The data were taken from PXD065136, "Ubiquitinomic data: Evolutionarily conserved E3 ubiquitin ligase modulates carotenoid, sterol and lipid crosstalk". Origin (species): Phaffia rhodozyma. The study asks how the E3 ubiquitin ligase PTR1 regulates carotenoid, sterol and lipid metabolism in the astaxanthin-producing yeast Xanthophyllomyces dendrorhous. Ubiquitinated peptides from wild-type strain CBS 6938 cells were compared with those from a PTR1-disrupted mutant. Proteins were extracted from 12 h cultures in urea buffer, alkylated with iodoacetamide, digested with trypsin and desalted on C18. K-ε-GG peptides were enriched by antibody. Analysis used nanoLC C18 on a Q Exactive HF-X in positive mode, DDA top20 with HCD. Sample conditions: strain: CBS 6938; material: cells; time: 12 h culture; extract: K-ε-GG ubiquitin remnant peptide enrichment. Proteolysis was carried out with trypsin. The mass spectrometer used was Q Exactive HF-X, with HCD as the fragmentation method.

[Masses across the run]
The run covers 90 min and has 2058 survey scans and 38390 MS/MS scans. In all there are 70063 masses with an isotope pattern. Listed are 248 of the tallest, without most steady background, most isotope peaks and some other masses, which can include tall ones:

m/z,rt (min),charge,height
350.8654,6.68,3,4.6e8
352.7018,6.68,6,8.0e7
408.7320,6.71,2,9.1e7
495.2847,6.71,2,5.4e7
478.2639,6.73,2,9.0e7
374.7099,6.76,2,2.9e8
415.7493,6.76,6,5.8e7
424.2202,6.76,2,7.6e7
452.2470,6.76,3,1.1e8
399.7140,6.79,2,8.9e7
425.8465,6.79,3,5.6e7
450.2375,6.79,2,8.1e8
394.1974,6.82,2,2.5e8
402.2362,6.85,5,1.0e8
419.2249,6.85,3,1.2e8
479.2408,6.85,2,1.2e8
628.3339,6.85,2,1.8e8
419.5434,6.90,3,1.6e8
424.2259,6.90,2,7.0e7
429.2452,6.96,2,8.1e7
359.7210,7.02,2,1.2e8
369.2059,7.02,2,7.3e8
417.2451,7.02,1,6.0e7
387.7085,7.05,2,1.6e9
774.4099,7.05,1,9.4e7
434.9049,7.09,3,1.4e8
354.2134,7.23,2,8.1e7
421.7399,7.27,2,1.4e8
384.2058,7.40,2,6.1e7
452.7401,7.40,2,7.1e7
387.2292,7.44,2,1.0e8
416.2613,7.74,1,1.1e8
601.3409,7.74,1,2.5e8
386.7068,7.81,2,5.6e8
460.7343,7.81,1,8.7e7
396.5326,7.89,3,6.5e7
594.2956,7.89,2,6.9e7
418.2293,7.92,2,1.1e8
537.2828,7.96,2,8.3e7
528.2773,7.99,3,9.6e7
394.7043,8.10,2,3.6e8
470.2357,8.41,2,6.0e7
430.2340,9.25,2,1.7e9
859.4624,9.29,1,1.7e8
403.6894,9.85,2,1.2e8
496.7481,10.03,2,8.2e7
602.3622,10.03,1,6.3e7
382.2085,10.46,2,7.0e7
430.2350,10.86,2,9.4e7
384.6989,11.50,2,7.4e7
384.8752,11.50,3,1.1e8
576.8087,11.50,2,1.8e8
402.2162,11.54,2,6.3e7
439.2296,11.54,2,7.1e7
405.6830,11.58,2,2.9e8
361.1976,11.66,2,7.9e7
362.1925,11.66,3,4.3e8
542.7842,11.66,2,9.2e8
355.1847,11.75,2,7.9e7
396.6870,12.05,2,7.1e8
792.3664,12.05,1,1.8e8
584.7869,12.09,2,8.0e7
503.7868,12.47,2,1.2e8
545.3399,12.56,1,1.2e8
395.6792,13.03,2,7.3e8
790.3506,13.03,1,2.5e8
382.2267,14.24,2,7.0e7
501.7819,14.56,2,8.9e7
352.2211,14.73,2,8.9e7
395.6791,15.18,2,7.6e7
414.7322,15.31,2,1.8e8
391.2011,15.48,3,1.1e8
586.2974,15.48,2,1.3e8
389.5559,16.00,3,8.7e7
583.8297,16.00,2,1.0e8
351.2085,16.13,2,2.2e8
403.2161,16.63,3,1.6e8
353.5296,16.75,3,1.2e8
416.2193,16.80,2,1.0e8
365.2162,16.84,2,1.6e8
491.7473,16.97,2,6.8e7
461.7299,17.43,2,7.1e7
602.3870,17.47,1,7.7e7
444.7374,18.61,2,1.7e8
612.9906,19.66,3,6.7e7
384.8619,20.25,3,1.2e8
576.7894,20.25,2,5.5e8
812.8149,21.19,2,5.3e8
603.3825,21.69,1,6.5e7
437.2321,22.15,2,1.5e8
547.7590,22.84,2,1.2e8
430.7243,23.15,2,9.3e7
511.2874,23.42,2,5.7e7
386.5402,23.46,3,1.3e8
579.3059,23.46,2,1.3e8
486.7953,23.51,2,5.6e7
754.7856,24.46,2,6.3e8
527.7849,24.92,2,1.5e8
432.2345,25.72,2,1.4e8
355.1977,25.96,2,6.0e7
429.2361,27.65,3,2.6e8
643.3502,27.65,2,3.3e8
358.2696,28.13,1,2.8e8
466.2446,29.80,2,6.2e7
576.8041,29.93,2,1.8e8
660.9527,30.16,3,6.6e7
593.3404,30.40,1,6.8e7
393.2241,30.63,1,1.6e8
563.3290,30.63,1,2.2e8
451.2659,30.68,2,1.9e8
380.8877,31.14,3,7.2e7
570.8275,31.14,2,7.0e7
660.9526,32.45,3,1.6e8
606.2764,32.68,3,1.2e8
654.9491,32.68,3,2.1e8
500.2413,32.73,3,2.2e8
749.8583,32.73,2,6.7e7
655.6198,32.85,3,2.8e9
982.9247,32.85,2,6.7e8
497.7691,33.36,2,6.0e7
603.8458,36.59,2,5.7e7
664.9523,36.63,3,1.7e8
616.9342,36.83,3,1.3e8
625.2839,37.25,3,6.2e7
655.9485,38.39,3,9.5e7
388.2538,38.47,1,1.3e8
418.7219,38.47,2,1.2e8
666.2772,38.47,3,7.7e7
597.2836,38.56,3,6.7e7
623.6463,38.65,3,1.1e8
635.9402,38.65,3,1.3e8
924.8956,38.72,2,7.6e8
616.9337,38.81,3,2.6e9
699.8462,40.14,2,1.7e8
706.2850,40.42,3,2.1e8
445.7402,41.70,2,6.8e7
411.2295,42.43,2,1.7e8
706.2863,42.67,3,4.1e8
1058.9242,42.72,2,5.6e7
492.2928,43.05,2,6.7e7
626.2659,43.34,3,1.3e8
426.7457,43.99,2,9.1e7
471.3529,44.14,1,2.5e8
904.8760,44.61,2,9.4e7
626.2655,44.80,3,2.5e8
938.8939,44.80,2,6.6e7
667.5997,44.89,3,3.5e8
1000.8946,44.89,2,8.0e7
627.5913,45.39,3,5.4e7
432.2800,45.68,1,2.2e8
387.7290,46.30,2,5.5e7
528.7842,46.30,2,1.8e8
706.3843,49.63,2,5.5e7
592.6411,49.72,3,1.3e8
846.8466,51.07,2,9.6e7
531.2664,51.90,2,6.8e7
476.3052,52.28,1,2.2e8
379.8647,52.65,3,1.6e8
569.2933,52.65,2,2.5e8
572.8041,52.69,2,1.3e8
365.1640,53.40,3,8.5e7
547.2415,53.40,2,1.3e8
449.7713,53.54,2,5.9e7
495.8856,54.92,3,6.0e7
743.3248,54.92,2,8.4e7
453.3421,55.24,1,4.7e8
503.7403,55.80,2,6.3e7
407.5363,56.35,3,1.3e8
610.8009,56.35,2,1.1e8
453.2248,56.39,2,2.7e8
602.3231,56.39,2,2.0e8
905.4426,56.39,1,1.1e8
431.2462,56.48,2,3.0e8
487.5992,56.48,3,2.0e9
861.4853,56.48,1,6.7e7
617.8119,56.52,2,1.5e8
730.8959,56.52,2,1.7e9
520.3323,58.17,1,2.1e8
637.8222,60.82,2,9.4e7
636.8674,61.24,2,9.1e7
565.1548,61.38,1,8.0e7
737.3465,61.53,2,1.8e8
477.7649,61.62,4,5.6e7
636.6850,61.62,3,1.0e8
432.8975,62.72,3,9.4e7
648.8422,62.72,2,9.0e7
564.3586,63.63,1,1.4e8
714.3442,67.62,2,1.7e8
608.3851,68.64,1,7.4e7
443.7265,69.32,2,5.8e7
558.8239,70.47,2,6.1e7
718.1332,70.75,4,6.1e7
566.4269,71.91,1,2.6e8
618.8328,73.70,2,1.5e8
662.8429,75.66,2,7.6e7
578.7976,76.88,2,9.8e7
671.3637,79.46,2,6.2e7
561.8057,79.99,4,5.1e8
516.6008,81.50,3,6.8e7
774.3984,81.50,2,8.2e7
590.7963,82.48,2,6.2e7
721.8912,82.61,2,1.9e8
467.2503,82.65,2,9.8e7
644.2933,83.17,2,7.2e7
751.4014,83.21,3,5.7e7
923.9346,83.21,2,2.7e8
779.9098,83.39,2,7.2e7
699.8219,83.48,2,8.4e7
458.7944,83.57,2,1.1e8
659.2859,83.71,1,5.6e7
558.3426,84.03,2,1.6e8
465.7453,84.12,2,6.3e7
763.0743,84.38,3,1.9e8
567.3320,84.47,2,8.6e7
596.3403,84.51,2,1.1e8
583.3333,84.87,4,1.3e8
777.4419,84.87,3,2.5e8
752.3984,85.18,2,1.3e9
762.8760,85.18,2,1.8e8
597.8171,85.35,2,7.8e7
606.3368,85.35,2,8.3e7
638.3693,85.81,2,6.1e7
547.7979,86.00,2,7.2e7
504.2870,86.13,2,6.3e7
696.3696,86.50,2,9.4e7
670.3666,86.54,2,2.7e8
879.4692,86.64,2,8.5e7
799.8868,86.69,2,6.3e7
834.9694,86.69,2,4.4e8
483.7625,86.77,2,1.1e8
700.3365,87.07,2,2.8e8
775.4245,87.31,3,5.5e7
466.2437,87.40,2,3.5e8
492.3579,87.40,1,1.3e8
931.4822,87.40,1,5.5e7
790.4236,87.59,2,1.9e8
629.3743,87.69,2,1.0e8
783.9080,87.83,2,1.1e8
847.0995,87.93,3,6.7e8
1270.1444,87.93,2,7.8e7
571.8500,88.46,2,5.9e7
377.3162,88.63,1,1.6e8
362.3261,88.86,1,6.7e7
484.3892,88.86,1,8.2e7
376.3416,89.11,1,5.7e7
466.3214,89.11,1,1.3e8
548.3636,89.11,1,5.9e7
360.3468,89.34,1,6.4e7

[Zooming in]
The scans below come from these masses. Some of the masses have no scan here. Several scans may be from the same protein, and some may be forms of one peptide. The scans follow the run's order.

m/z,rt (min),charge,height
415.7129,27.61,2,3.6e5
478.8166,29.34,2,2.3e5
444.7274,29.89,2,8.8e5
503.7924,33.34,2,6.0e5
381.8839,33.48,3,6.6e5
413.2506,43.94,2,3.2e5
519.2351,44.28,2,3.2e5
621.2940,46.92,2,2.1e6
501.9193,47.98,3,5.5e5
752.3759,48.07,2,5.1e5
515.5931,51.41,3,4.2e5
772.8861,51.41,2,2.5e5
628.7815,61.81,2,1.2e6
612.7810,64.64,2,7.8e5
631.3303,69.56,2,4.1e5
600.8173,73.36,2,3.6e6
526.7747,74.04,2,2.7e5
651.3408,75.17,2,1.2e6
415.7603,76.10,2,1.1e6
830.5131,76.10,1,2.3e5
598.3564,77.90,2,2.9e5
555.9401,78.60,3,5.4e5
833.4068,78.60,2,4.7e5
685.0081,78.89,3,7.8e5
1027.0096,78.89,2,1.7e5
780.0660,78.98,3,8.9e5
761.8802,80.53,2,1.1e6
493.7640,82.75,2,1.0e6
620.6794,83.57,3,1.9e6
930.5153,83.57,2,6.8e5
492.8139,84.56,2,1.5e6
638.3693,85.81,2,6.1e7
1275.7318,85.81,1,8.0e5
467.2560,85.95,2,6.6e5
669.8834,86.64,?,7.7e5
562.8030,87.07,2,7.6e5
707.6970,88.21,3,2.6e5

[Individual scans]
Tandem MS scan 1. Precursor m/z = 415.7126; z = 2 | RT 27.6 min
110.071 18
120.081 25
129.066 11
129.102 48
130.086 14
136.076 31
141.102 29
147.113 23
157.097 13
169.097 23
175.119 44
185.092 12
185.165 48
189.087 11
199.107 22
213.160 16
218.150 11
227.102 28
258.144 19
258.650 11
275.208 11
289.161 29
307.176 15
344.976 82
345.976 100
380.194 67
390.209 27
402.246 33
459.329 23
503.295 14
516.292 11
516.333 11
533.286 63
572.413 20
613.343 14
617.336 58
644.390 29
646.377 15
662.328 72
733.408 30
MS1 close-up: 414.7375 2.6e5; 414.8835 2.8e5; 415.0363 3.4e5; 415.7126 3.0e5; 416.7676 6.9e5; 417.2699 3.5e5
Peptide candidates:
  APEMLGGR (99%)
Source protein: Aicarft impchase bienzyme (ADE10, A0A0F7SIV7, Phaffia rhodozyma)
Fragment assignments:
141.10 → a2
169.10 → b2
175.12 → y1
289.16 → y3
380.19 → y7^2
402.25 → y4
533.29 → y5
662.33 → y6

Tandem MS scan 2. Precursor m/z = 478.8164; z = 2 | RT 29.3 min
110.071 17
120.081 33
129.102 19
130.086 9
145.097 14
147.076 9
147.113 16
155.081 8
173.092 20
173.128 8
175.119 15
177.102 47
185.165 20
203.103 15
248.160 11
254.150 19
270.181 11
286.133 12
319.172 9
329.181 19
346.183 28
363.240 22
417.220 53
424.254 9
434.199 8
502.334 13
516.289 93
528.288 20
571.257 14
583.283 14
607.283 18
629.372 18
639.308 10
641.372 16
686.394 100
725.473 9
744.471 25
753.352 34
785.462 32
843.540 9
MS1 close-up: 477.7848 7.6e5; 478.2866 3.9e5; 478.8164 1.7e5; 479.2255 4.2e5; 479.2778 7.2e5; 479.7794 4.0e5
Peptide candidates:
  IVK[GG]TILR (90%)
Source protein: allantoinase (A0A0F7SQM0, Phaffia rhodozyma)
Fragment assignments:
175.12 → y1
185.17 → a2
502.33 → y4
744.47 → y5
843.54 → y6
Further peaks fit a co-eluting peptide: ATVGIVAGGGR, charge 2, m/z 479.28; its peaks: b2 173.09, b4 329.18, y4 346.18, y5 417.22, y6 516.29, y7 629.37, y8 686.39, y9 785.46

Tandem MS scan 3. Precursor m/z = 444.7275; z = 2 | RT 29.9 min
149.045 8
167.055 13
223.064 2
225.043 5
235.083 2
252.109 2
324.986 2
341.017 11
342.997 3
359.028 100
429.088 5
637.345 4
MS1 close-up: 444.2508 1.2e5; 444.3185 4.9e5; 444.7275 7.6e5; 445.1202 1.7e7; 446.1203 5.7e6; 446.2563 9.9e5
Peptide candidates:
  NHPFFAR (60%)
Source protein: non-specific serine/threonine protein kinase (A0A0F7SPJ3, Phaffia rhodozyma), if the peptide is right
Fragment assignments:
235.08 → b2-NH3
252.11 → b2
637.35 → y5

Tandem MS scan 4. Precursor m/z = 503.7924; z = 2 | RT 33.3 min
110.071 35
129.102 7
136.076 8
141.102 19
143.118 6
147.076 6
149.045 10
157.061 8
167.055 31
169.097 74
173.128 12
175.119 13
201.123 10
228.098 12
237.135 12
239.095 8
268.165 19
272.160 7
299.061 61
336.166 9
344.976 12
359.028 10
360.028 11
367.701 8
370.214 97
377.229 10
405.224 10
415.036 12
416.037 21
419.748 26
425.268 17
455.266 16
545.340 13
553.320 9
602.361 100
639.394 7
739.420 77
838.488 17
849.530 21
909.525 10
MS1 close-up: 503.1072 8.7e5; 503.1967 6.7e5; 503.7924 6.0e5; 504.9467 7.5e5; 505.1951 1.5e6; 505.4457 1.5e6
Peptide candidates:
  PAVHGGILSR (99%)
Source protein: Aicarft impchase bienzyme (ADE10, A0A0F7SIV7, Phaffia rhodozyma)
Fragment assignments:
110.07 → imm(H)
141.10 → a2
169.10 → b2
173.13 → internal-LS-CO
175.12 → y1
201.12 → internal-LS
237.14 → internal-VH
268.17 → b3
370.21 → y7^2
377.23 → a4
405.22 → b4
419.75 → y8^2
455.27 → y9^2
545.34 → y5
602.36 → y6
739.42 → y7
838.49 → y8
909.53 → y9

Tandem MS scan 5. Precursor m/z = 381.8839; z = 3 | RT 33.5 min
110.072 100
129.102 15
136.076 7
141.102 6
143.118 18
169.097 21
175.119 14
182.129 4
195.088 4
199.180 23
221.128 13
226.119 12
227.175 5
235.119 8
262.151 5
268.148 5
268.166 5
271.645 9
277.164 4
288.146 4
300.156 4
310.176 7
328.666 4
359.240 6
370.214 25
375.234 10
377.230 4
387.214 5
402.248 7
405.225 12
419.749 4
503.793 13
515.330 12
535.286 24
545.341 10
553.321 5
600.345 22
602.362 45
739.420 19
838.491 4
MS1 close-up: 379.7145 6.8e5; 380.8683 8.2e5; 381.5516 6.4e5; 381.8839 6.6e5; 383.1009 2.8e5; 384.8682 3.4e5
Against scan 4, this peptide measures about 137.06 Da heavier. Recurring here: that scan's y1, y5, y6, y7, y7^2, y8 and y8^2. Shifted by that mass: scan 4's b3 to 405.23 (b4 here).
Peptide candidates:
  HPAVHGGILSR (99%)
Source protein: Aicarft impchase bienzyme (ADE10, A0A0F7SIV7, Phaffia rhodozyma)
Fragment assignments:
110.07 → imm(H)
141.10 → internal-PA-CO
169.10 → internal-PA
175.12 → y1
195.09 → internal-HG
199.18 → internal-IL-CO
227.18 → internal-IL
235.12 → b2
262.15 → y2
268.17 → internal-PAV
271.65 → b5^2
288.15 → b3-H2O
300.16 → b6^2
328.67 → b7^2
370.21 → y7^2
375.23 → y3
377.23 → a4
387.21 → b4-H2O
405.23 → b4
419.75 → y8^2
503.79 → y10^2
545.34 → y5
602.36 → y6
739.42 → y7
838.49 → y8

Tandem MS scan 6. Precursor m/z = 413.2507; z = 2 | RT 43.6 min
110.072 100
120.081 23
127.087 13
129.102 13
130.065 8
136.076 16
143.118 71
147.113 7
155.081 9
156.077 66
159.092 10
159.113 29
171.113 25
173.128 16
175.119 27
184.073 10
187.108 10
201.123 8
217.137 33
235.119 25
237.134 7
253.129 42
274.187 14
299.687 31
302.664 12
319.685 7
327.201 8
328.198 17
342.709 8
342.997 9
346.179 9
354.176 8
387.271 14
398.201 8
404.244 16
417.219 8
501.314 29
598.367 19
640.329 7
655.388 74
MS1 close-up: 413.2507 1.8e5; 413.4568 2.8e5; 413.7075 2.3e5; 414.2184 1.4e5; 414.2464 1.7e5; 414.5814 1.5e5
Peptide candidates:
  GLGPNLVR (99%)
Source protein: Mitochondrial carrier (A0A0F7SRW3, Phaffia rhodozyma)
Fragment assignments:
143.12 → a2
171.11 → b2
175.12 → y1
274.19 → y2
299.69 → y5^2
319.69 → y6-NH3^2
327.20 → internal-NLV
328.20 → y6^2
387.27 → y3
404.24 → p-H2O^2
501.31 → y4
598.37 → y5
655.39 → y6

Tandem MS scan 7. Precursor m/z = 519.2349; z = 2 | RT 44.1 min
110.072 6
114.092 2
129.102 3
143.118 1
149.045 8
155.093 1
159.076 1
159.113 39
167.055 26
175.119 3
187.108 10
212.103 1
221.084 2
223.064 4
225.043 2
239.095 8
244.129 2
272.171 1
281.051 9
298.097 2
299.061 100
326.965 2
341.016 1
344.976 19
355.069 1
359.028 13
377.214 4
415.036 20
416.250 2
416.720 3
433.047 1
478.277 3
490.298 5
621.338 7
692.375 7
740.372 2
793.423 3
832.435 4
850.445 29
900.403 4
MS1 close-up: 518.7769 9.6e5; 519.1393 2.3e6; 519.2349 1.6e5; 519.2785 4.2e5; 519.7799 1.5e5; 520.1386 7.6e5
Peptide candidates:
  HC[Carbamidomethyl]FDGVFR (90%)
Source protein: Mitochondrial carrier (A0A0F7SRW3, Phaffia rhodozyma)
Fragment assignments:
110.07 → imm(H)
175.12 → y1
298.10 → b2
478.28 → y4
740.37 → y6
900.40 → y7
Further peaks fit a co-eluting peptide: SVGTAMLTTR, charge 2, m/z 518.78; its peaks: b2 187.11, b3 244.13, y3 377.21, y4 490.30, y5 621.34, y6 692.38, y7 793.42, y8 850.45

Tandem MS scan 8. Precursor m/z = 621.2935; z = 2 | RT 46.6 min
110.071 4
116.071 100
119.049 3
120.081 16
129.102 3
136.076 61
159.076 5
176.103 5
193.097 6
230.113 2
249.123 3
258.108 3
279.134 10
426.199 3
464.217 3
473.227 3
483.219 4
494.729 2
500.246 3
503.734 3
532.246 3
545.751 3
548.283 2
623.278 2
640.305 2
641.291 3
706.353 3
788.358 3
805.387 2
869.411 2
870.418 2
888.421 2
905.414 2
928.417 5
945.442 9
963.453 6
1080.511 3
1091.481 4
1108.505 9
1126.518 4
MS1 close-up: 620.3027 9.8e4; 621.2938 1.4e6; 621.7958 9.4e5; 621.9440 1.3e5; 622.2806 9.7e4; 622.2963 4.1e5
Peptide candidates:
  QEK[GG]SAFTGYP (99%)
Source protein: Actin cortical patch SUR7/pH-response regulator PalI (A0A0F7SHG3, Phaffia rhodozyma)
Fragment assignments:
116.07 → y1
120.08 → imm(F)
136.08 → imm(Y)
159.08 → internal-SA
230.11 → a2
249.12 → internal-FT
258.11 → b2
279.13 → y2
473.23 → b8-H2O^2
483.22 → b3-NH3
500.25 → b3
548.28 → internal-K[GG]SAF
640.31 → b5-H2O
641.29 → b5-NH3
788.36 → b6-NH3
805.39 → b6
888.42 → b7-H2O
945.44 → b8-H2O
963.45 → b8
1108.51 → b9-H2O
1126.52 → b9

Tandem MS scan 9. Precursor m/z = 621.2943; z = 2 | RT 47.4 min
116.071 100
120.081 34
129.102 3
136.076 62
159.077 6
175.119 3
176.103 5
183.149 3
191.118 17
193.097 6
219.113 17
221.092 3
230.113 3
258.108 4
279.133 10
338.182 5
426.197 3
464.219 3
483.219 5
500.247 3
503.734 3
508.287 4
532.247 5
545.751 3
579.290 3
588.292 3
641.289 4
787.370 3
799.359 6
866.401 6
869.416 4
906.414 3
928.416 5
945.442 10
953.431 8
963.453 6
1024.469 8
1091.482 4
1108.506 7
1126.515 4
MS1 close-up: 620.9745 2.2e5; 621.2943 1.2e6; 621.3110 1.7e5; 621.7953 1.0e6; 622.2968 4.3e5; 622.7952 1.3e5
Same precursor as scan 8. Shared peaks include scan 8's b2, b3, b8, b9, y1 and y2.
Peptide candidates:
  QEK[GG]SAFTGYP (99%)
Source protein: Actin cortical patch SUR7/pH-response regulator PalI (A0A0F7SHG3, Phaffia rhodozyma)
Fragment assignments:
116.07 → y1
120.08 → imm(F)
136.08 → imm(Y)
159.08 → internal-SA
191.12 → internal-AF-CO
193.10 → internal-GY-CO
219.11 → internal-AF
221.09 → internal-GY
230.11 → a2
258.11 → b2
279.13 → y2
483.22 → b3-NH3
500.25 → b3
641.29 → b5-NH3
787.37 → b6-H2O
945.44 → b8-H2O
963.45 → b8
1108.51 → b9-H2O
1126.52 → b9

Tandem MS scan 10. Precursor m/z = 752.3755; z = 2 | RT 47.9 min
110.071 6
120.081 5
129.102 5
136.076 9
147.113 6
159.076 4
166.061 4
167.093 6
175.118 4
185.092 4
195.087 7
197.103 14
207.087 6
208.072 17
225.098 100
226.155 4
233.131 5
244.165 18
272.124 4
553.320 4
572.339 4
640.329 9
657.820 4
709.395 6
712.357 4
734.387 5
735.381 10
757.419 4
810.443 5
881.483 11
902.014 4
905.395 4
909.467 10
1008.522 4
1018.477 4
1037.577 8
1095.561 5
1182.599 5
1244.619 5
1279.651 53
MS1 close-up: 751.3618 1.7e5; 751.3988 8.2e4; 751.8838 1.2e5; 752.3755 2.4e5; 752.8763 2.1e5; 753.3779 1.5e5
Peptide candidates:
  SHPSSVSSSFGSLPK (99%)
Source protein: non-specific serine/threonine protein kinase (A0A0F7SPJ3, Phaffia rhodozyma)
Fragment assignments:
110.07 → imm(H)
120.08 → imm(F)
129.10 → y1-H2O
147.11 → y1
185.09 → internal-PS
197.10 → a2
207.09 → b2-H2O
225.10 → b2
226.16 → y2-H2O
244.17 → y2
272.12 → internal-PSS
640.33 → y13^2
909.47 → y9
1095.56 → y11
1182.60 → y12
1279.65 → y13

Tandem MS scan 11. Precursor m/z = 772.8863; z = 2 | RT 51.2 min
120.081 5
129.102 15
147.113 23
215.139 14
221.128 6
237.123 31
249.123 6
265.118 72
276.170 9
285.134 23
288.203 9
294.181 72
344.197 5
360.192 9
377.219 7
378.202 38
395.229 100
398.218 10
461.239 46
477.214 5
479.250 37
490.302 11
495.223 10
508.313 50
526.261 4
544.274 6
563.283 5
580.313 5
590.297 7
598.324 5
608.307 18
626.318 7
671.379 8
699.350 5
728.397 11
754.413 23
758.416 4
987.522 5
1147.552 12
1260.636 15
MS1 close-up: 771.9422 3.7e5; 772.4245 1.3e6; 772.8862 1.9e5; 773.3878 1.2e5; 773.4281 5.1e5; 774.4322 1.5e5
Peptide candidates:
  FHLC[Carbamidomethyl]QTSPASAGLR (90%)
Source protein: NADH:ubiquinone oxidoreductase NDUFA2/B8 subunit (A0A0F7SXE0, Phaffia rhodozyma)
Fragment assignments:
120.08 → imm(F)
285.13 → b2
288.20 → y2
398.22 → b3
477.21 → b8-H2O^2
671.38 → y7
699.35 → y13^2
758.42 → y8
987.52 → y10
1147.55 → y11
1260.64 → y12

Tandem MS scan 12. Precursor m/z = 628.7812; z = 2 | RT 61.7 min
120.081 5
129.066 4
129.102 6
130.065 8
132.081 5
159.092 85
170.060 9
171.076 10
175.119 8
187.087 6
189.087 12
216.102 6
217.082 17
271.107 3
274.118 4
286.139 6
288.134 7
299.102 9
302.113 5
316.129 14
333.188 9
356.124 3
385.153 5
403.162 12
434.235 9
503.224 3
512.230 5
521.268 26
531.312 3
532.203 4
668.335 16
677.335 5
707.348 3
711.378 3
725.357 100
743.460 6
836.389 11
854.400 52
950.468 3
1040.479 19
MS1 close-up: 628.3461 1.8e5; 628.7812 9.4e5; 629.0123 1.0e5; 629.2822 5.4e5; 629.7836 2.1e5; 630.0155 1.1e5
Peptide candidates:
  TDWEGFSTGTR (99%)
Source protein: allantoinase (A0A0F7SQM0, Phaffia rhodozyma)
Fragment assignments:
120.08 → imm(F)
159.09 → imm(W)
175.12 → y1
189.09 → a2
217.08 → b2
274.12 → internal-DW-CO
288.13 → internal-WE-CO
302.11 → internal-DW
316.13 → internal-WE
333.19 → y3
385.15 → b3-H2O
403.16 → b3
434.24 → y4
512.23 → y9-NH3^2
521.27 → y5
532.20 → b4
668.34 → y6
707.35 → y7-H2O
725.36 → y7
836.39 → y8-H2O
854.40 → y8
1040.48 → y9

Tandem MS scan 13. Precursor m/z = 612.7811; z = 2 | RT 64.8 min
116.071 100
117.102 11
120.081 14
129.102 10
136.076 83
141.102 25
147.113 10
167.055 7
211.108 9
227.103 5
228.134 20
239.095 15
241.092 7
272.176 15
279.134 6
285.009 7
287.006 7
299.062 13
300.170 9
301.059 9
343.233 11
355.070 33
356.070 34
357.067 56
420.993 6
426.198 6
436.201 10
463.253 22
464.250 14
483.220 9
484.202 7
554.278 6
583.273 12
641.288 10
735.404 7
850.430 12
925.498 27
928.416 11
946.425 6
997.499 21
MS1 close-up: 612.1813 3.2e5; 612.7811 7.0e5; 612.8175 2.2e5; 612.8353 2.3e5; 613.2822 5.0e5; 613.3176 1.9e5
Relative to scan 8, the neutral mass is about 17.02 Da lighter. The peaks in common include scan 8's y1 and y2. Moved by the same mass: that scan's b3 to 483.22, b8 to 946.43.
Peptide candidates:
  [Gln->pyro-Glu]-QEK[GG]SAFTGYP (90%)
Source protein: Actin cortical patch SUR7/pH-response regulator PalI (A0A0F7SHG3, Phaffia rhodozyma)
Fragment assignments:
116.07 → y1
120.08 → imm(F)
136.08 → imm(Y)
279.13 → y2
436.20 → b7-H2O^2
483.22 → b3
641.29 → b5
928.42 → b8-H2O
946.43 → b8

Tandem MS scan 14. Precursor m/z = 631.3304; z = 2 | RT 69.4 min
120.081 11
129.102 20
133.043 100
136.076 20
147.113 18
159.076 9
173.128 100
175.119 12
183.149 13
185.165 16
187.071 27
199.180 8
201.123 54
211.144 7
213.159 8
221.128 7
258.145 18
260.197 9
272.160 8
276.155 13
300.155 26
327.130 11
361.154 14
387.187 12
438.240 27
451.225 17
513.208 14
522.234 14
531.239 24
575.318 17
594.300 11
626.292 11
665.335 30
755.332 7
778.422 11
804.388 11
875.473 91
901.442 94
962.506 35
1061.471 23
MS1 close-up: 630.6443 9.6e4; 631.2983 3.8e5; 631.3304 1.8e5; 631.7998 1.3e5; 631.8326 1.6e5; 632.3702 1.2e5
Peptide candidates:
  DALSPLANAYAR (99%)
Source protein: Aicarft impchase bienzyme (ADE10, A0A0F7SIV7, Phaffia rhodozyma)
Fragment assignments:
136.08 → imm(Y)
159.08 → a2
175.12 → y1
187.07 → b2
272.16 → a3
300.16 → b3
387.19 → b4
438.24 → y8^2
594.30 → y5
665.34 → y6
778.42 → y7
875.47 → y8
962.51 → y9
Further peaks fit a co-eluting peptide: SLC[Carbamidomethyl]PNDWIEK, charge 2, m/z 631.30; its peaks: y1 147.11, b2 201.12, y2 276.16, b3 361.15, y4 575.32, y6 804.39, y7 901.44, y8 1061.47

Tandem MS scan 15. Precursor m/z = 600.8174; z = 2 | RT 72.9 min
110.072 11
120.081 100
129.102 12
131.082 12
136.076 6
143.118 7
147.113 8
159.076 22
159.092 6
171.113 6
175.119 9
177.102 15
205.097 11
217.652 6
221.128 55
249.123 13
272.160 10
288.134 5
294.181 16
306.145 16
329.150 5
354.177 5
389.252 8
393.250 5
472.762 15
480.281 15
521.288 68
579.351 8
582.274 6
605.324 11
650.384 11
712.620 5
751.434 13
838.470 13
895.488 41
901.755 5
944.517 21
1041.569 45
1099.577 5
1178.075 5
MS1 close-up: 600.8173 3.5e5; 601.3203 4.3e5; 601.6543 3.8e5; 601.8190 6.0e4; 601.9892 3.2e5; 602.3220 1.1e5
Peptide candidates:
  TGFGSTAVSVFK (99%)
Source protein: Mitochondrial carrier (A0A0F7SRW3, Phaffia rhodozyma)
Fragment assignments:
120.08 → imm(F)
129.10 → y1-H2O
131.08 → a2
143.12 → internal-AV-CO
147.11 → y1
159.08 → b2
171.11 → internal-AV
177.10 → internal-GF-CO
205.10 → internal-GF
272.16 → internal-TAV
288.13 → b3-H2O
294.18 → y2
306.15 → b3
393.25 → y3
480.28 → y4
579.35 → y5
650.38 → y6
751.43 → y7
838.47 → y8
895.49 → y9
1099.58 → y11

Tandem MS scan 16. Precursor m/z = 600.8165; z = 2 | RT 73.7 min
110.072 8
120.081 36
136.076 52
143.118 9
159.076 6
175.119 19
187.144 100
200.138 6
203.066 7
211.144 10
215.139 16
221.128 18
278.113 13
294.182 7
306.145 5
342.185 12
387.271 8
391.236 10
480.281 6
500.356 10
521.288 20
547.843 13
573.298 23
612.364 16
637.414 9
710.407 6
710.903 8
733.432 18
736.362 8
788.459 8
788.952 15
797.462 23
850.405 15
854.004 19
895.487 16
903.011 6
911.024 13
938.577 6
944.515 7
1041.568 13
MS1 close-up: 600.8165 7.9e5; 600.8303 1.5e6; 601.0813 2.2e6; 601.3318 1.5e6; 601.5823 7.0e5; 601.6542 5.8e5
Same precursor as scan 15. Shared peaks include that scan's b2, b3, y2, y4 and y9.
Peptide candidates:
  TGFGSTAVSVFK (90%)
Source protein: Mitochondrial carrier (A0A0F7SRW3, Phaffia rhodozyma)
Fragment assignments:
120.08 → imm(F)
159.08 → b2
294.18 → y2
306.15 → b3
480.28 → y4
895.49 → y9

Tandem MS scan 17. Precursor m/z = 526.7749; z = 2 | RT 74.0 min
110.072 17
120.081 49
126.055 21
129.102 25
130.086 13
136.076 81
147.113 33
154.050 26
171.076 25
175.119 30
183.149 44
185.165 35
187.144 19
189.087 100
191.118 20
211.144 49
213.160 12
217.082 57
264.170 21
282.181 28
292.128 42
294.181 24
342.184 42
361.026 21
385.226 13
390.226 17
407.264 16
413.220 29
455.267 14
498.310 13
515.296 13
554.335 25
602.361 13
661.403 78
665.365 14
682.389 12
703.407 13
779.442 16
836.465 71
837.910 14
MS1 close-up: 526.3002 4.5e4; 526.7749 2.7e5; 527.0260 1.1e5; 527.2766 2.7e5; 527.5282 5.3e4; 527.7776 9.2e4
Peptide candidates:
  SEGPQFLFK (99%)
Source protein: Mitochondrial carrier (A0A0F7SRW3, Phaffia rhodozyma)
Fragment assignments:
120.08 → imm(F)
129.10 → y1-H2O
130.09 → y1-NH3
147.11 → y1
189.09 → a2
217.08 → b2
294.18 → y2
390.23 → y6^2
407.26 → y3
554.34 → y4
665.37 → y5-NH3
682.39 → y5
779.44 → y6
836.47 → y7

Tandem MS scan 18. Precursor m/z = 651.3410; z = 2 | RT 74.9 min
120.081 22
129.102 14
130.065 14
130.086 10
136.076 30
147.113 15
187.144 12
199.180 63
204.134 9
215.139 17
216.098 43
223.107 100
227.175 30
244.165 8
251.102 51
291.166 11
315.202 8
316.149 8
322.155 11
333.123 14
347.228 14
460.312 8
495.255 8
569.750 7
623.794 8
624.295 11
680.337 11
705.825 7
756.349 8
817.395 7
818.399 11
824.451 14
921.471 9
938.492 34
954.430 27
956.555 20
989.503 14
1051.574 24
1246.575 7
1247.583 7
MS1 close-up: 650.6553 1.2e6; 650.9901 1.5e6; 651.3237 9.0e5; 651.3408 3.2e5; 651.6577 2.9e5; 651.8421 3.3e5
Peptide candidates:
  SYINSNYLSLK (99%)
Source protein: NADH:ubiquinone oxidoreductase NDUFA2/B8 subunit (A0A0F7SXE0, Phaffia rhodozyma)
Fragment assignments:
129.10 → y1-H2O
130.09 → y1-NH3
136.08 → imm(Y)
147.11 → y1
223.11 → a2
251.10 → b2
347.23 → y3
460.31 → y4
824.45 → y7
921.47 → y8-NH3
938.49 → y8
1051.57 → y9

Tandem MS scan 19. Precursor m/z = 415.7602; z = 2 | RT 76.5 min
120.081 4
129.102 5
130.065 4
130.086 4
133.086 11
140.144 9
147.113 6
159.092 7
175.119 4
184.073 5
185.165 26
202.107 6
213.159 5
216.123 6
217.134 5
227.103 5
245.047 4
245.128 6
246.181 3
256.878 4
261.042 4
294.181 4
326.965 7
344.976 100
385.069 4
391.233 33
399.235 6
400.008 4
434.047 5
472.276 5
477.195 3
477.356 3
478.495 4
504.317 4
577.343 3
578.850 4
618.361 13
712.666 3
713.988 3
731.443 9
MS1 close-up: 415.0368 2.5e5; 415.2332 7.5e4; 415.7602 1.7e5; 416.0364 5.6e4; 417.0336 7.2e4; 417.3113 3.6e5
Peptide candidates:
  VLNLPFK (99%)
Source protein: Aicarft impchase bienzyme (ADE10, A0A0F7SIV7, Phaffia rhodozyma)
Fragment assignments:
120.08 → imm(F)
129.10 → y1-H2O
130.09 → y1-NH3
147.11 → y1
185.17 → a2
213.16 → b2
294.18 → y2
391.23 → y3
504.32 → y4
618.36 → y5
731.44 → y6

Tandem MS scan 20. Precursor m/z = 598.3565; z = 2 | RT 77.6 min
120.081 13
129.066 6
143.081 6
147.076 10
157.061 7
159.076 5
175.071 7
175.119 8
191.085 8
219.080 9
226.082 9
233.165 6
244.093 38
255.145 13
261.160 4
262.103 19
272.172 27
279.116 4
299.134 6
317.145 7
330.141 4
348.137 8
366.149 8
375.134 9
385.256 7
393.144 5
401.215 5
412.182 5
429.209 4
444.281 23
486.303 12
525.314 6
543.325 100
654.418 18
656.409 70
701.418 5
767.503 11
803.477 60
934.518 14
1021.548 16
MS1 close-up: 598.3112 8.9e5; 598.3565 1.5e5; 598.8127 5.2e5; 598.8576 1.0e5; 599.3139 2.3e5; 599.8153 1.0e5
Peptide candidates:
  TGGNVLPIPSIK (90%)
Source protein: Protein HIR (A0A0F7SV95, Phaffia rhodozyma)
Fragment assignments:
159.08 → b2
330.14 → b4
401.22 → a5
412.18 → b5-NH3
429.21 → b5
444.28 → y4
654.42 → y6
767.50 → y7
Further peaks fit a co-eluting peptide: SSSMFLGTIPR, charge 2, m/z 598.31; its peaks: b2 175.07, y1 175.12, b3 262.10, y2 272.17, y3 385.26, b4 393.14, y4 486.30, y5 543.33, y6 656.41, y7 803.48, y8 934.52, y9 1021.55

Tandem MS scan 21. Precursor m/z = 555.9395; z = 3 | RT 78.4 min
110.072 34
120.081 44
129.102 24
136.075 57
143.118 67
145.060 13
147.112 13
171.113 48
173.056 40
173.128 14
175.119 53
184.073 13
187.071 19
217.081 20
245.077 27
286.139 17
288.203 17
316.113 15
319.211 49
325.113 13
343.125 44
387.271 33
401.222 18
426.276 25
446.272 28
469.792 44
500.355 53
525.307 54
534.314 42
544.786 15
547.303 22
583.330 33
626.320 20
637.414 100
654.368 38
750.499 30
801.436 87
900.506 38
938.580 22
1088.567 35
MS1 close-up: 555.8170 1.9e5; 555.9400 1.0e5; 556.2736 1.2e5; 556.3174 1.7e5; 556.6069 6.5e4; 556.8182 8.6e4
Peptide candidates:
  VADEYGMVFAHTGLR (99%)
Source protein: Aicarft impchase bienzyme (ADE10, A0A0F7SIV7, Phaffia rhodozyma)
Fragment assignments:
110.07 → imm(H)
120.08 → imm(F)
136.08 → imm(Y)
143.12 → a2
171.11 → b2
175.12 → y1
187.07 → internal-AD
217.08 → internal-DE-CO
245.08 → internal-DE
286.14 → b3
288.20 → y2
316.11 → internal-ADE
401.22 → y7^2
446.27 → y4
544.79 → y10^2
583.33 → y5
626.32 → y11^2
654.37 → y6
801.44 → y7
900.51 → y8
1088.57 → y10

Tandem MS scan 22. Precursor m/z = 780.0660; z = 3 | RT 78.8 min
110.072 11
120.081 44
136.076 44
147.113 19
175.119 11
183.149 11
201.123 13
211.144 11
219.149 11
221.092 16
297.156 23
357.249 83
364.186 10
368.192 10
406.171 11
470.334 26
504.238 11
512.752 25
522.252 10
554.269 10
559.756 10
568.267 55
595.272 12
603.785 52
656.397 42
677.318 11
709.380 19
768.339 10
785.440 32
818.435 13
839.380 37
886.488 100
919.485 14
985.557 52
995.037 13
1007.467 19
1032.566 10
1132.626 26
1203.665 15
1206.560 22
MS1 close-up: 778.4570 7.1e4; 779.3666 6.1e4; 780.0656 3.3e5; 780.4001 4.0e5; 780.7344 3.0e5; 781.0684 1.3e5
Peptide candidates:
  YGANPHQAPAQAFVTEGELPIK (99%)
Source protein: Aicarft impchase bienzyme (ADE10, A0A0F7SIV7, Phaffia rhodozyma)
Fragment assignments:
110.07 → imm(H)
120.08 → imm(F)
136.08 → imm(Y)
147.11 → y1
183.15 → internal-LP-CO
201.12 → internal-VT
211.14 → internal-LP
221.09 → b2
297.16 → internal-QAP
357.25 → y3
368.19 → internal-QAPA
406.17 → b4
470.33 → y4
504.24 → b10^2
559.76 → b11-NH3^2
568.27 → b11^2
595.27 → b12-NH3^2
603.79 → b12^2
656.40 → y6
677.32 → b13^2
768.34 → b7
785.44 → y7
839.38 → b8
886.49 → y8
985.56 → y9
1007.47 → b10
1132.63 → y10
1203.67 → y11
1206.56 → b12

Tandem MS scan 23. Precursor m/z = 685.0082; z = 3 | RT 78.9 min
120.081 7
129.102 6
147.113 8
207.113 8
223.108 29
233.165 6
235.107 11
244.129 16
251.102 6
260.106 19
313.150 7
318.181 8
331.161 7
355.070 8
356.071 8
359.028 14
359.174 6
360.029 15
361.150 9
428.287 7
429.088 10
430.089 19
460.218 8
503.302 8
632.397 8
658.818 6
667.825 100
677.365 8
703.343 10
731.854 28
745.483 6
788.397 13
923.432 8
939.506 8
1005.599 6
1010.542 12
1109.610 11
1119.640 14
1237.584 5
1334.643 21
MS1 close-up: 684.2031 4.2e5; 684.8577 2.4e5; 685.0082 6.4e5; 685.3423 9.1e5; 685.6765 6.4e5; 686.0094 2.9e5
Peptide candidates:
  SGVSFIGAPGGSIMDKEC[Carbamidomethyl]IK (99%)
Source protein: Aicarft impchase bienzyme (ADE10, A0A0F7SIV7, Phaffia rhodozyma)
Fragment assignments:
120.08 → imm(F)
129.10 → y1-H2O
147.11 → y1
207.11 → internal-SF-CO
235.11 → internal-SF
244.13 → b3
313.15 → b4-H2O
318.18 → internal-FIG
331.16 → b4
460.22 → b5-H2O
658.82 → y12-H2O^2
667.83 → y12^2
677.37 → y5
703.34 → y13^2
731.85 → y14^2
788.40 → y15^2
923.43 → y7
1237.58 → y11
1334.64 → y12
Further peaks fit a co-eluting peptide: SYGGPYLTATVLK, charge 2, m/z 685.37; its peaks: b2 251.10, y6 632.40, y7 745.48, y9 1005.60, y11 1119.64

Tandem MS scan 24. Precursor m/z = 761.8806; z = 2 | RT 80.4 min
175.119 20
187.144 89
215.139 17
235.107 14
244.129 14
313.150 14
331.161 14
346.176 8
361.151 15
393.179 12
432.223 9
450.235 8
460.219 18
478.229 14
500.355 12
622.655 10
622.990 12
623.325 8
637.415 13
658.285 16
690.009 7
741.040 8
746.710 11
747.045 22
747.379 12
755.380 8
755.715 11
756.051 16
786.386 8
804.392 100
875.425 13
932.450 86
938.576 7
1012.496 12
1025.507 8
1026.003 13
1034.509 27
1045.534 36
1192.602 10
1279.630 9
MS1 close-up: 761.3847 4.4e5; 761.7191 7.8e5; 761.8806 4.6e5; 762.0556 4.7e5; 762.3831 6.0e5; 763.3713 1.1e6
Against scan 23, this peptide measures about 530.26 Da lighter. The peaks in common include scan 23's b3 and b4. Shifted by that mass: scan 23's y7 to 393.18 (y3 here), y12 to 804.39 (y8 here).
Peptide candidates:
  SGVSFIGAPGGSIMDK (90%)
Source protein: Aicarft impchase bienzyme (ADE10, A0A0F7SIV7, Phaffia rhodozyma)
Fragment assignments:
235.11 → internal-SF
244.13 → b3
313.15 → b4-H2O
331.16 → b4
393.18 → y3
450.24 → a5
460.22 → b5-H2O
478.23 → b5
786.39 → y8-H2O
804.39 → y8
875.43 → y9
932.45 → y10
1045.53 → y11
1192.60 → y12
1279.63 → y13

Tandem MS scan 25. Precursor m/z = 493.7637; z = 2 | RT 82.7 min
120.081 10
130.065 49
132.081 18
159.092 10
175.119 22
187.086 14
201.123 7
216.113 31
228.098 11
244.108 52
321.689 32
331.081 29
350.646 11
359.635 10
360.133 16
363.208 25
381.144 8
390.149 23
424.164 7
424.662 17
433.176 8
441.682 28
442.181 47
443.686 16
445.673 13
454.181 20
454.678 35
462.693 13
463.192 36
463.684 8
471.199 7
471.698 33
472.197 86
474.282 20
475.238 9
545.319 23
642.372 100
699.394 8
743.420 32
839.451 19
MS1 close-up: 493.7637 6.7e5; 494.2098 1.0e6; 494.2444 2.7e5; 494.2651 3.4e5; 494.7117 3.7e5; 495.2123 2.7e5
Peptide candidates:
  GWTPAWIR (99%)
Source protein: Mitochondrial carrier (A0A0F7SRW3, Phaffia rhodozyma)
Fragment assignments:
159.09 → imm(W)
175.12 → y1
216.11 → a2
244.11 → b2
321.69 → y5^2
363.21 → y6-H2O^2
474.28 → y3
545.32 → y4
642.37 → y5
743.42 → y6

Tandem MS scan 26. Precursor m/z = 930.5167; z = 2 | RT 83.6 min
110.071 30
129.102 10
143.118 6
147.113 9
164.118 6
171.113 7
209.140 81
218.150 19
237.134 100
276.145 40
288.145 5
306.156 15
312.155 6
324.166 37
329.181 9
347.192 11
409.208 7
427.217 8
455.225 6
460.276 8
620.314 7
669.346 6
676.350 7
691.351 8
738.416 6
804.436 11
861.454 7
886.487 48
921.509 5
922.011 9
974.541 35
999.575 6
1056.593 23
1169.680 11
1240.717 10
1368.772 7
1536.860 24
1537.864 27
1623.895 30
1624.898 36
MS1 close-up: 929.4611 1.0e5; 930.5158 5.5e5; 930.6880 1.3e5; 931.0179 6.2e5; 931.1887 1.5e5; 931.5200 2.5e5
Peptide candidates:
  HVSPAGAALGLPLSEIEAK (99%)
Source protein: Aicarft impchase bienzyme (ADE10, A0A0F7SIV7, Phaffia rhodozyma)
Fragment assignments:
110.07 → imm(H)
129.10 → y1-H2O
143.12 → internal-LG-CO
147.11 → y1
171.11 → internal-LG
209.14 → a2
218.15 → y2
237.13 → b2
306.16 → b3-H2O
324.17 → b3
329.18 → y3-H2O
347.19 → y3
427.22 → internal-PLSE
460.28 → y4
620.31 → b7
669.35 → internal-PLSEIE
676.35 → y6
691.35 → b8
804.44 → b9
861.45 → b10
886.49 → y8
921.51 → p-H2O^2
922.01 → p-H2O^2 M+1
974.54 → b11
999.58 → y9
1056.59 → y10
1169.68 → y11
1240.72 → y12
1368.77 → y14
1536.86 → y16
1537.86 → y16 M+1
1623.90 → y17
1624.90 → y17 M+1

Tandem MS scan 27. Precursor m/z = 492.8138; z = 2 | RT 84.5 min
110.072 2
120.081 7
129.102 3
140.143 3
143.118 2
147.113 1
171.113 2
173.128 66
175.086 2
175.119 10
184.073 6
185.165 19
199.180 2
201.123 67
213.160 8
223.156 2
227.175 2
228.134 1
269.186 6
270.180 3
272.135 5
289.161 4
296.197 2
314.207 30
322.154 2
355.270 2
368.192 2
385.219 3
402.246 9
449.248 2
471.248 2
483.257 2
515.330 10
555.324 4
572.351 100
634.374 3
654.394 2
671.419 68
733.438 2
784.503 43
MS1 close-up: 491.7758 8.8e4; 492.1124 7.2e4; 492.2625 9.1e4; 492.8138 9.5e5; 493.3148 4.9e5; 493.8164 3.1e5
Peptide candidates:
  SLLVGLLNR (99%)
Source protein: non-specific serine/threonine protein kinase (A0A0F7SPJ3, Phaffia rhodozyma)
Fragment assignments:
143.12 → internal-GL-CO
171.11 → internal-GL
173.13 → a2
175.12 → y1
185.17 → internal-LV-CO
199.18 → internal-LL-CO
201.12 → b2
213.16 → internal-LV
227.18 → internal-LL
228.13 → internal-LN
270.18 → internal-LVG
272.14 → y2-NH3
289.16 → y2
296.20 → b3-H2O
314.21 → b3
385.22 → y3-NH3
402.25 → y3
515.33 → y4
555.32 → y5-NH3
572.35 → y5
654.39 → y6-NH3
671.42 → y6
784.50 → y7

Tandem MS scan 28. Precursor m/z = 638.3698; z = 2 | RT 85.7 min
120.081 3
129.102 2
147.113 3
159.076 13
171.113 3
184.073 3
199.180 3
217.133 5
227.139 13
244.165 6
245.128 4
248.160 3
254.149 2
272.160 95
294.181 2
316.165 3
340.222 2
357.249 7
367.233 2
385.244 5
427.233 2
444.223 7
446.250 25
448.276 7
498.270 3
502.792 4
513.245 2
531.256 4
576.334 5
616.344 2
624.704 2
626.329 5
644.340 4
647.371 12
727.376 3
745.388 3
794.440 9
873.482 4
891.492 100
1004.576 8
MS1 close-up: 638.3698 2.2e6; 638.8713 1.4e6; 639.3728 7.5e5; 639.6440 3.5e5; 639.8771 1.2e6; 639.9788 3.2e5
Peptide candidates:
  TGLLPFAQSLTK (99%)
Source protein: Aicarft impchase bienzyme (ADE10, A0A0F7SIV7, Phaffia rhodozyma)
Fragment assignments:
120.08 → imm(F)
129.10 → y1-H2O
147.11 → y1
159.08 → b2
171.11 → internal-GL
217.13 → internal-PF-CO
244.17 → a3
245.13 → internal-PF
248.16 → y2
254.15 → b3-H2O
272.16 → b3
316.17 → internal-PFA
357.25 → a4
367.23 → b4-H2O
385.24 → b4
444.22 → internal-PFAQ
446.25 → y8^2
448.28 → y4
502.79 → y9^2
531.26 → internal-PFAQS
576.33 → y5
644.34 → internal-PFAQSL
647.37 → y6
794.44 → y7
873.48 → y8-H2O
891.49 → y8
1004.58 → y9

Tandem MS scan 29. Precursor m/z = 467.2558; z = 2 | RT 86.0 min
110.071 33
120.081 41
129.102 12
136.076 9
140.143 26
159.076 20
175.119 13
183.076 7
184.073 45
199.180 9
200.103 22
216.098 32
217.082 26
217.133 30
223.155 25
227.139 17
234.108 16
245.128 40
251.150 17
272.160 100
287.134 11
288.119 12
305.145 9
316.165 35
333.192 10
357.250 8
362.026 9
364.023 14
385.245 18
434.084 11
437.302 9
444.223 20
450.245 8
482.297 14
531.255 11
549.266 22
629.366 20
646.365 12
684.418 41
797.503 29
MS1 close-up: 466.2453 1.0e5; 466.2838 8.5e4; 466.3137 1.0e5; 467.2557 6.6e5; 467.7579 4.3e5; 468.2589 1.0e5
Relative to scan 28, this peptide measures about 342.23 Da lighter. Shared peaks include scan 28's b2, b3 and b4. Shifted by that mass: scan 28's y5 to 234.11 (y2 here), y6 to 305.15 (y3 here), y8 to 549.27 (y5 here).
Peptide candidates:
  TGLLPFAQS (99%)
Source protein: Aicarft impchase bienzyme (ADE10, A0A0F7SIV7, Phaffia rhodozyma)
Fragment assignments:
120.08 → imm(F)
159.08 → b2
200.10 → internal-AQ
216.10 → y2-H2O
217.08 → y2-NH3
217.13 → internal-PF-CO
234.11 → y2
245.13 → internal-PF
272.16 → b3
287.13 → y3-H2O
288.12 → y3-NH3
305.15 → y3
316.17 → internal-PFA
357.25 → a4
385.25 → b4
444.22 → internal-PFAQ
482.30 → b5
531.26 → y5-H2O
549.27 → y5
629.37 → b6

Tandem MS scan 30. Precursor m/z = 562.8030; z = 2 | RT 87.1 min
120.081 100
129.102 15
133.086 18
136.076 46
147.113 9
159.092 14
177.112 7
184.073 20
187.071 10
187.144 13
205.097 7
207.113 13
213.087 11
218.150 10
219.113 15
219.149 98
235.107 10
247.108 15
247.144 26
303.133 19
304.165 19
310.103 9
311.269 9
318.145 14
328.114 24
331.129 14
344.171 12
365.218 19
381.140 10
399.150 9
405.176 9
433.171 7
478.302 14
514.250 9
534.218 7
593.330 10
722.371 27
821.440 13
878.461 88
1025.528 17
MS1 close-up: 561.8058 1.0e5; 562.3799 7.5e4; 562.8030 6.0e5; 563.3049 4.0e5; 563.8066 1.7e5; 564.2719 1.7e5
Peptide candidates:
  VFGVEDLFAK (99%)
Source protein: Aicarft impchase bienzyme (ADE10, A0A0F7SIV7, Phaffia rhodozyma)
Fragment assignments:
120.08 → imm(F)
129.10 → y1-H2O
147.11 → y1
205.10 → internal-FG
218.15 → y2
219.11 → internal-FA
219.15 → a2
247.14 → b2
304.17 → b3
365.22 → y3
478.30 → y4
593.33 → y5
722.37 → y6
821.44 → y7
878.46 → y8
1025.53 → y9

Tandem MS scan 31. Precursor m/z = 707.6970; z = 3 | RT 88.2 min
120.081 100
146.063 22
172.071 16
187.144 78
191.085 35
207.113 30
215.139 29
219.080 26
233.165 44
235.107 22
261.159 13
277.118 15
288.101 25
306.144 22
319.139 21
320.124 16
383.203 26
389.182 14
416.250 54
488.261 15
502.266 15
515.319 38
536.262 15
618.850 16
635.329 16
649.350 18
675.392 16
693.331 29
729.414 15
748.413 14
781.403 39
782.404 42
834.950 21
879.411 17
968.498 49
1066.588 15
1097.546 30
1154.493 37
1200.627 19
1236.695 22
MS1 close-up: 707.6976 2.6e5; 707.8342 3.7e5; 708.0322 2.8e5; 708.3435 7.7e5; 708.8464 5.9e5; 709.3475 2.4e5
Peptide candidates:
  MSSFGDFIGLSHIVDVPTAK (90%)
Source protein: Aicarft impchase bienzyme (ADE10, A0A0F7SIV7, Phaffia rhodozyma)
Fragment assignments:
120.08 → imm(F)
191.09 → a2
219.08 → b2
288.10 → b3-H2O
320.12 → internal-FGD
416.25 → y4
515.32 → y5
618.85 → y12^2
675.39 → y13^2
729.41 → y7
834.95 → y16^2
1066.59 → y10
1236.70 → y12

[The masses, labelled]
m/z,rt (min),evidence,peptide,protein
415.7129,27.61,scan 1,APEMLGGR,ADE10
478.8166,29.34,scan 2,IVK[GG]TILR,allantoinase (A0A0F7SQM0)
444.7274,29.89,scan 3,NHPFFAR (uncertain),"non-specific serine/threonine protein kinase (A0A0F7SPJ3), if the peptide is right"
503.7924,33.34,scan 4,PAVHGGILSR,ADE10
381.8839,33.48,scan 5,HPAVHGGILSR,ADE10
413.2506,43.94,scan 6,GLGPNLVR,Mitochondrial carrier (A0A0F7SRW3)
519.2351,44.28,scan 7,HC[Carbamidomethyl]FDGVFR,Mitochondrial carrier (A0A0F7SRW3)
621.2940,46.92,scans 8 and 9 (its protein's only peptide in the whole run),QEK[GG]SAFTGYP,Actin cortical patch SUR7/pH-response regulator PalI (A0A0F7SHG3) (rests on one peptide)
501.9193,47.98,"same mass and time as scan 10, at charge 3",SHPSSVSSSFGSLPK,non-specific serine/threonine protein kinase (A0A0F7SPJ3)
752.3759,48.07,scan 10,SHPSSVSSSFGSLPK,non-specific serine/threonine protein kinase (A0A0F7SPJ3)
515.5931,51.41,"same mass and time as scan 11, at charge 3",FHLC[Carbamidomethyl]QTSPASAGLR,NADH:ubiquinone oxidoreductase NDUFA2/B8 subunit (A0A0F7SXE0)
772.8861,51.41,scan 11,FHLC[Carbamidomethyl]QTSPASAGLR,NADH:ubiquinone oxidoreductase NDUFA2/B8 subunit (A0A0F7SXE0)
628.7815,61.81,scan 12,TDWEGFSTGTR,allantoinase (A0A0F7SQM0)
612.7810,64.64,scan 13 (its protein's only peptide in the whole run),[Gln->pyro-Glu]-QEK[GG]SAFTGYP,Actin cortical patch SUR7/pH-response regulator PalI (A0A0F7SHG3) (rests on one peptide)
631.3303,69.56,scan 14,DALSPLANAYAR,ADE10
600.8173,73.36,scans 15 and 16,TGFGSTAVSVFK,Mitochondrial carrier (A0A0F7SRW3)
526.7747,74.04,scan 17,SEGPQFLFK,Mitochondrial carrier (A0A0F7SRW3)
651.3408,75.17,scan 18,SYINSNYLSLK,NADH:ubiquinone oxidoreductase NDUFA2/B8 subunit (A0A0F7SXE0)
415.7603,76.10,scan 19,VLNLPFK,ADE10
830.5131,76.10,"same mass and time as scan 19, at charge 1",VLNLPFK,ADE10
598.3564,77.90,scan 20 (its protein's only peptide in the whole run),TGGNVLPIPSIK,Protein HIR (A0A0F7SV95) (rests on one peptide)
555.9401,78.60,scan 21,VADEYGMVFAHTGLR,ADE10
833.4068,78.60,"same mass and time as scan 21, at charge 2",VADEYGMVFAHTGLR,ADE10
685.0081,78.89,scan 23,SGVSFIGAPGGSIMDKEC[Carbamidomethyl]IK,ADE10
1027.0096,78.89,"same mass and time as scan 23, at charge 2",SGVSFIGAPGGSIMDKEC[Carbamidomethyl]IK,ADE10
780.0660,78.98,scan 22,YGANPHQAPAQAFVTEGELPIK,ADE10
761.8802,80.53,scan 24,SGVSFIGAPGGSIMDK,ADE10
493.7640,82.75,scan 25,GWTPAWIR,Mitochondrial carrier (A0A0F7SRW3)
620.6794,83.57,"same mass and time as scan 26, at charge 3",HVSPAGAALGLPLSEIEAK,ADE10
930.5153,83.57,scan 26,HVSPAGAALGLPLSEIEAK,ADE10
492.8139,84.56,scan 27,SLLVGLLNR,non-specific serine/threonine protein kinase (A0A0F7SPJ3)
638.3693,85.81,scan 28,TGLLPFAQSLTK,ADE10
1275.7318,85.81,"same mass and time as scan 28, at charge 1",TGLLPFAQSLTK,ADE10
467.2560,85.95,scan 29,TGLLPFAQS,ADE10
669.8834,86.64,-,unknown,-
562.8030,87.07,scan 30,VFGVEDLFAK,ADE10
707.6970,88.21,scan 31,MSSFGDFIGLSHIVDVPTAK,ADE10

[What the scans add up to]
- Scans 1, 4, 5, 14, 19, 21, 22, 23, 24, 26, 28, 29, 30 and 31: 14 peptides of Aicarft impchase bienzyme (ADE10, A0A0F7SIV7, Phaffia rhodozyma). These scans cover residues 18-29, 60-67, 72-82, 218-239, 280-320, 327-346, 488-494 and 571-605 of its 609 residues.
- Scans 2 and 12: 2 peptides of allantoinase (A0A0F7SQM0, Phaffia rhodozyma). These scans cover residues 80-90 and 438-444 of its 466 residues.
- Scans 6, 7, 15, 16, 17 and 25: 5 peptides of Mitochondrial carrier (A0A0F7SRW3, Phaffia rhodozyma). These scans cover residues 44-55, 146-153, 166-173 and 249-265 of its 293 residues.
- Scans 10 and 27: 2 peptides of non-specific serine/threonine protein kinase (A0A0F7SPJ3, Phaffia rhodozyma). These scans cover residues 97-111 and 467-475 of its 580 residues. Scan 3 may belong here too.
- Scans 11 and 18: 2 peptides of NADH:ubiquinone oxidoreductase NDUFA2/B8 subunit (A0A0F7SXE0, Phaffia rhodozyma). These scans cover residues 17-41 of its 98 residues.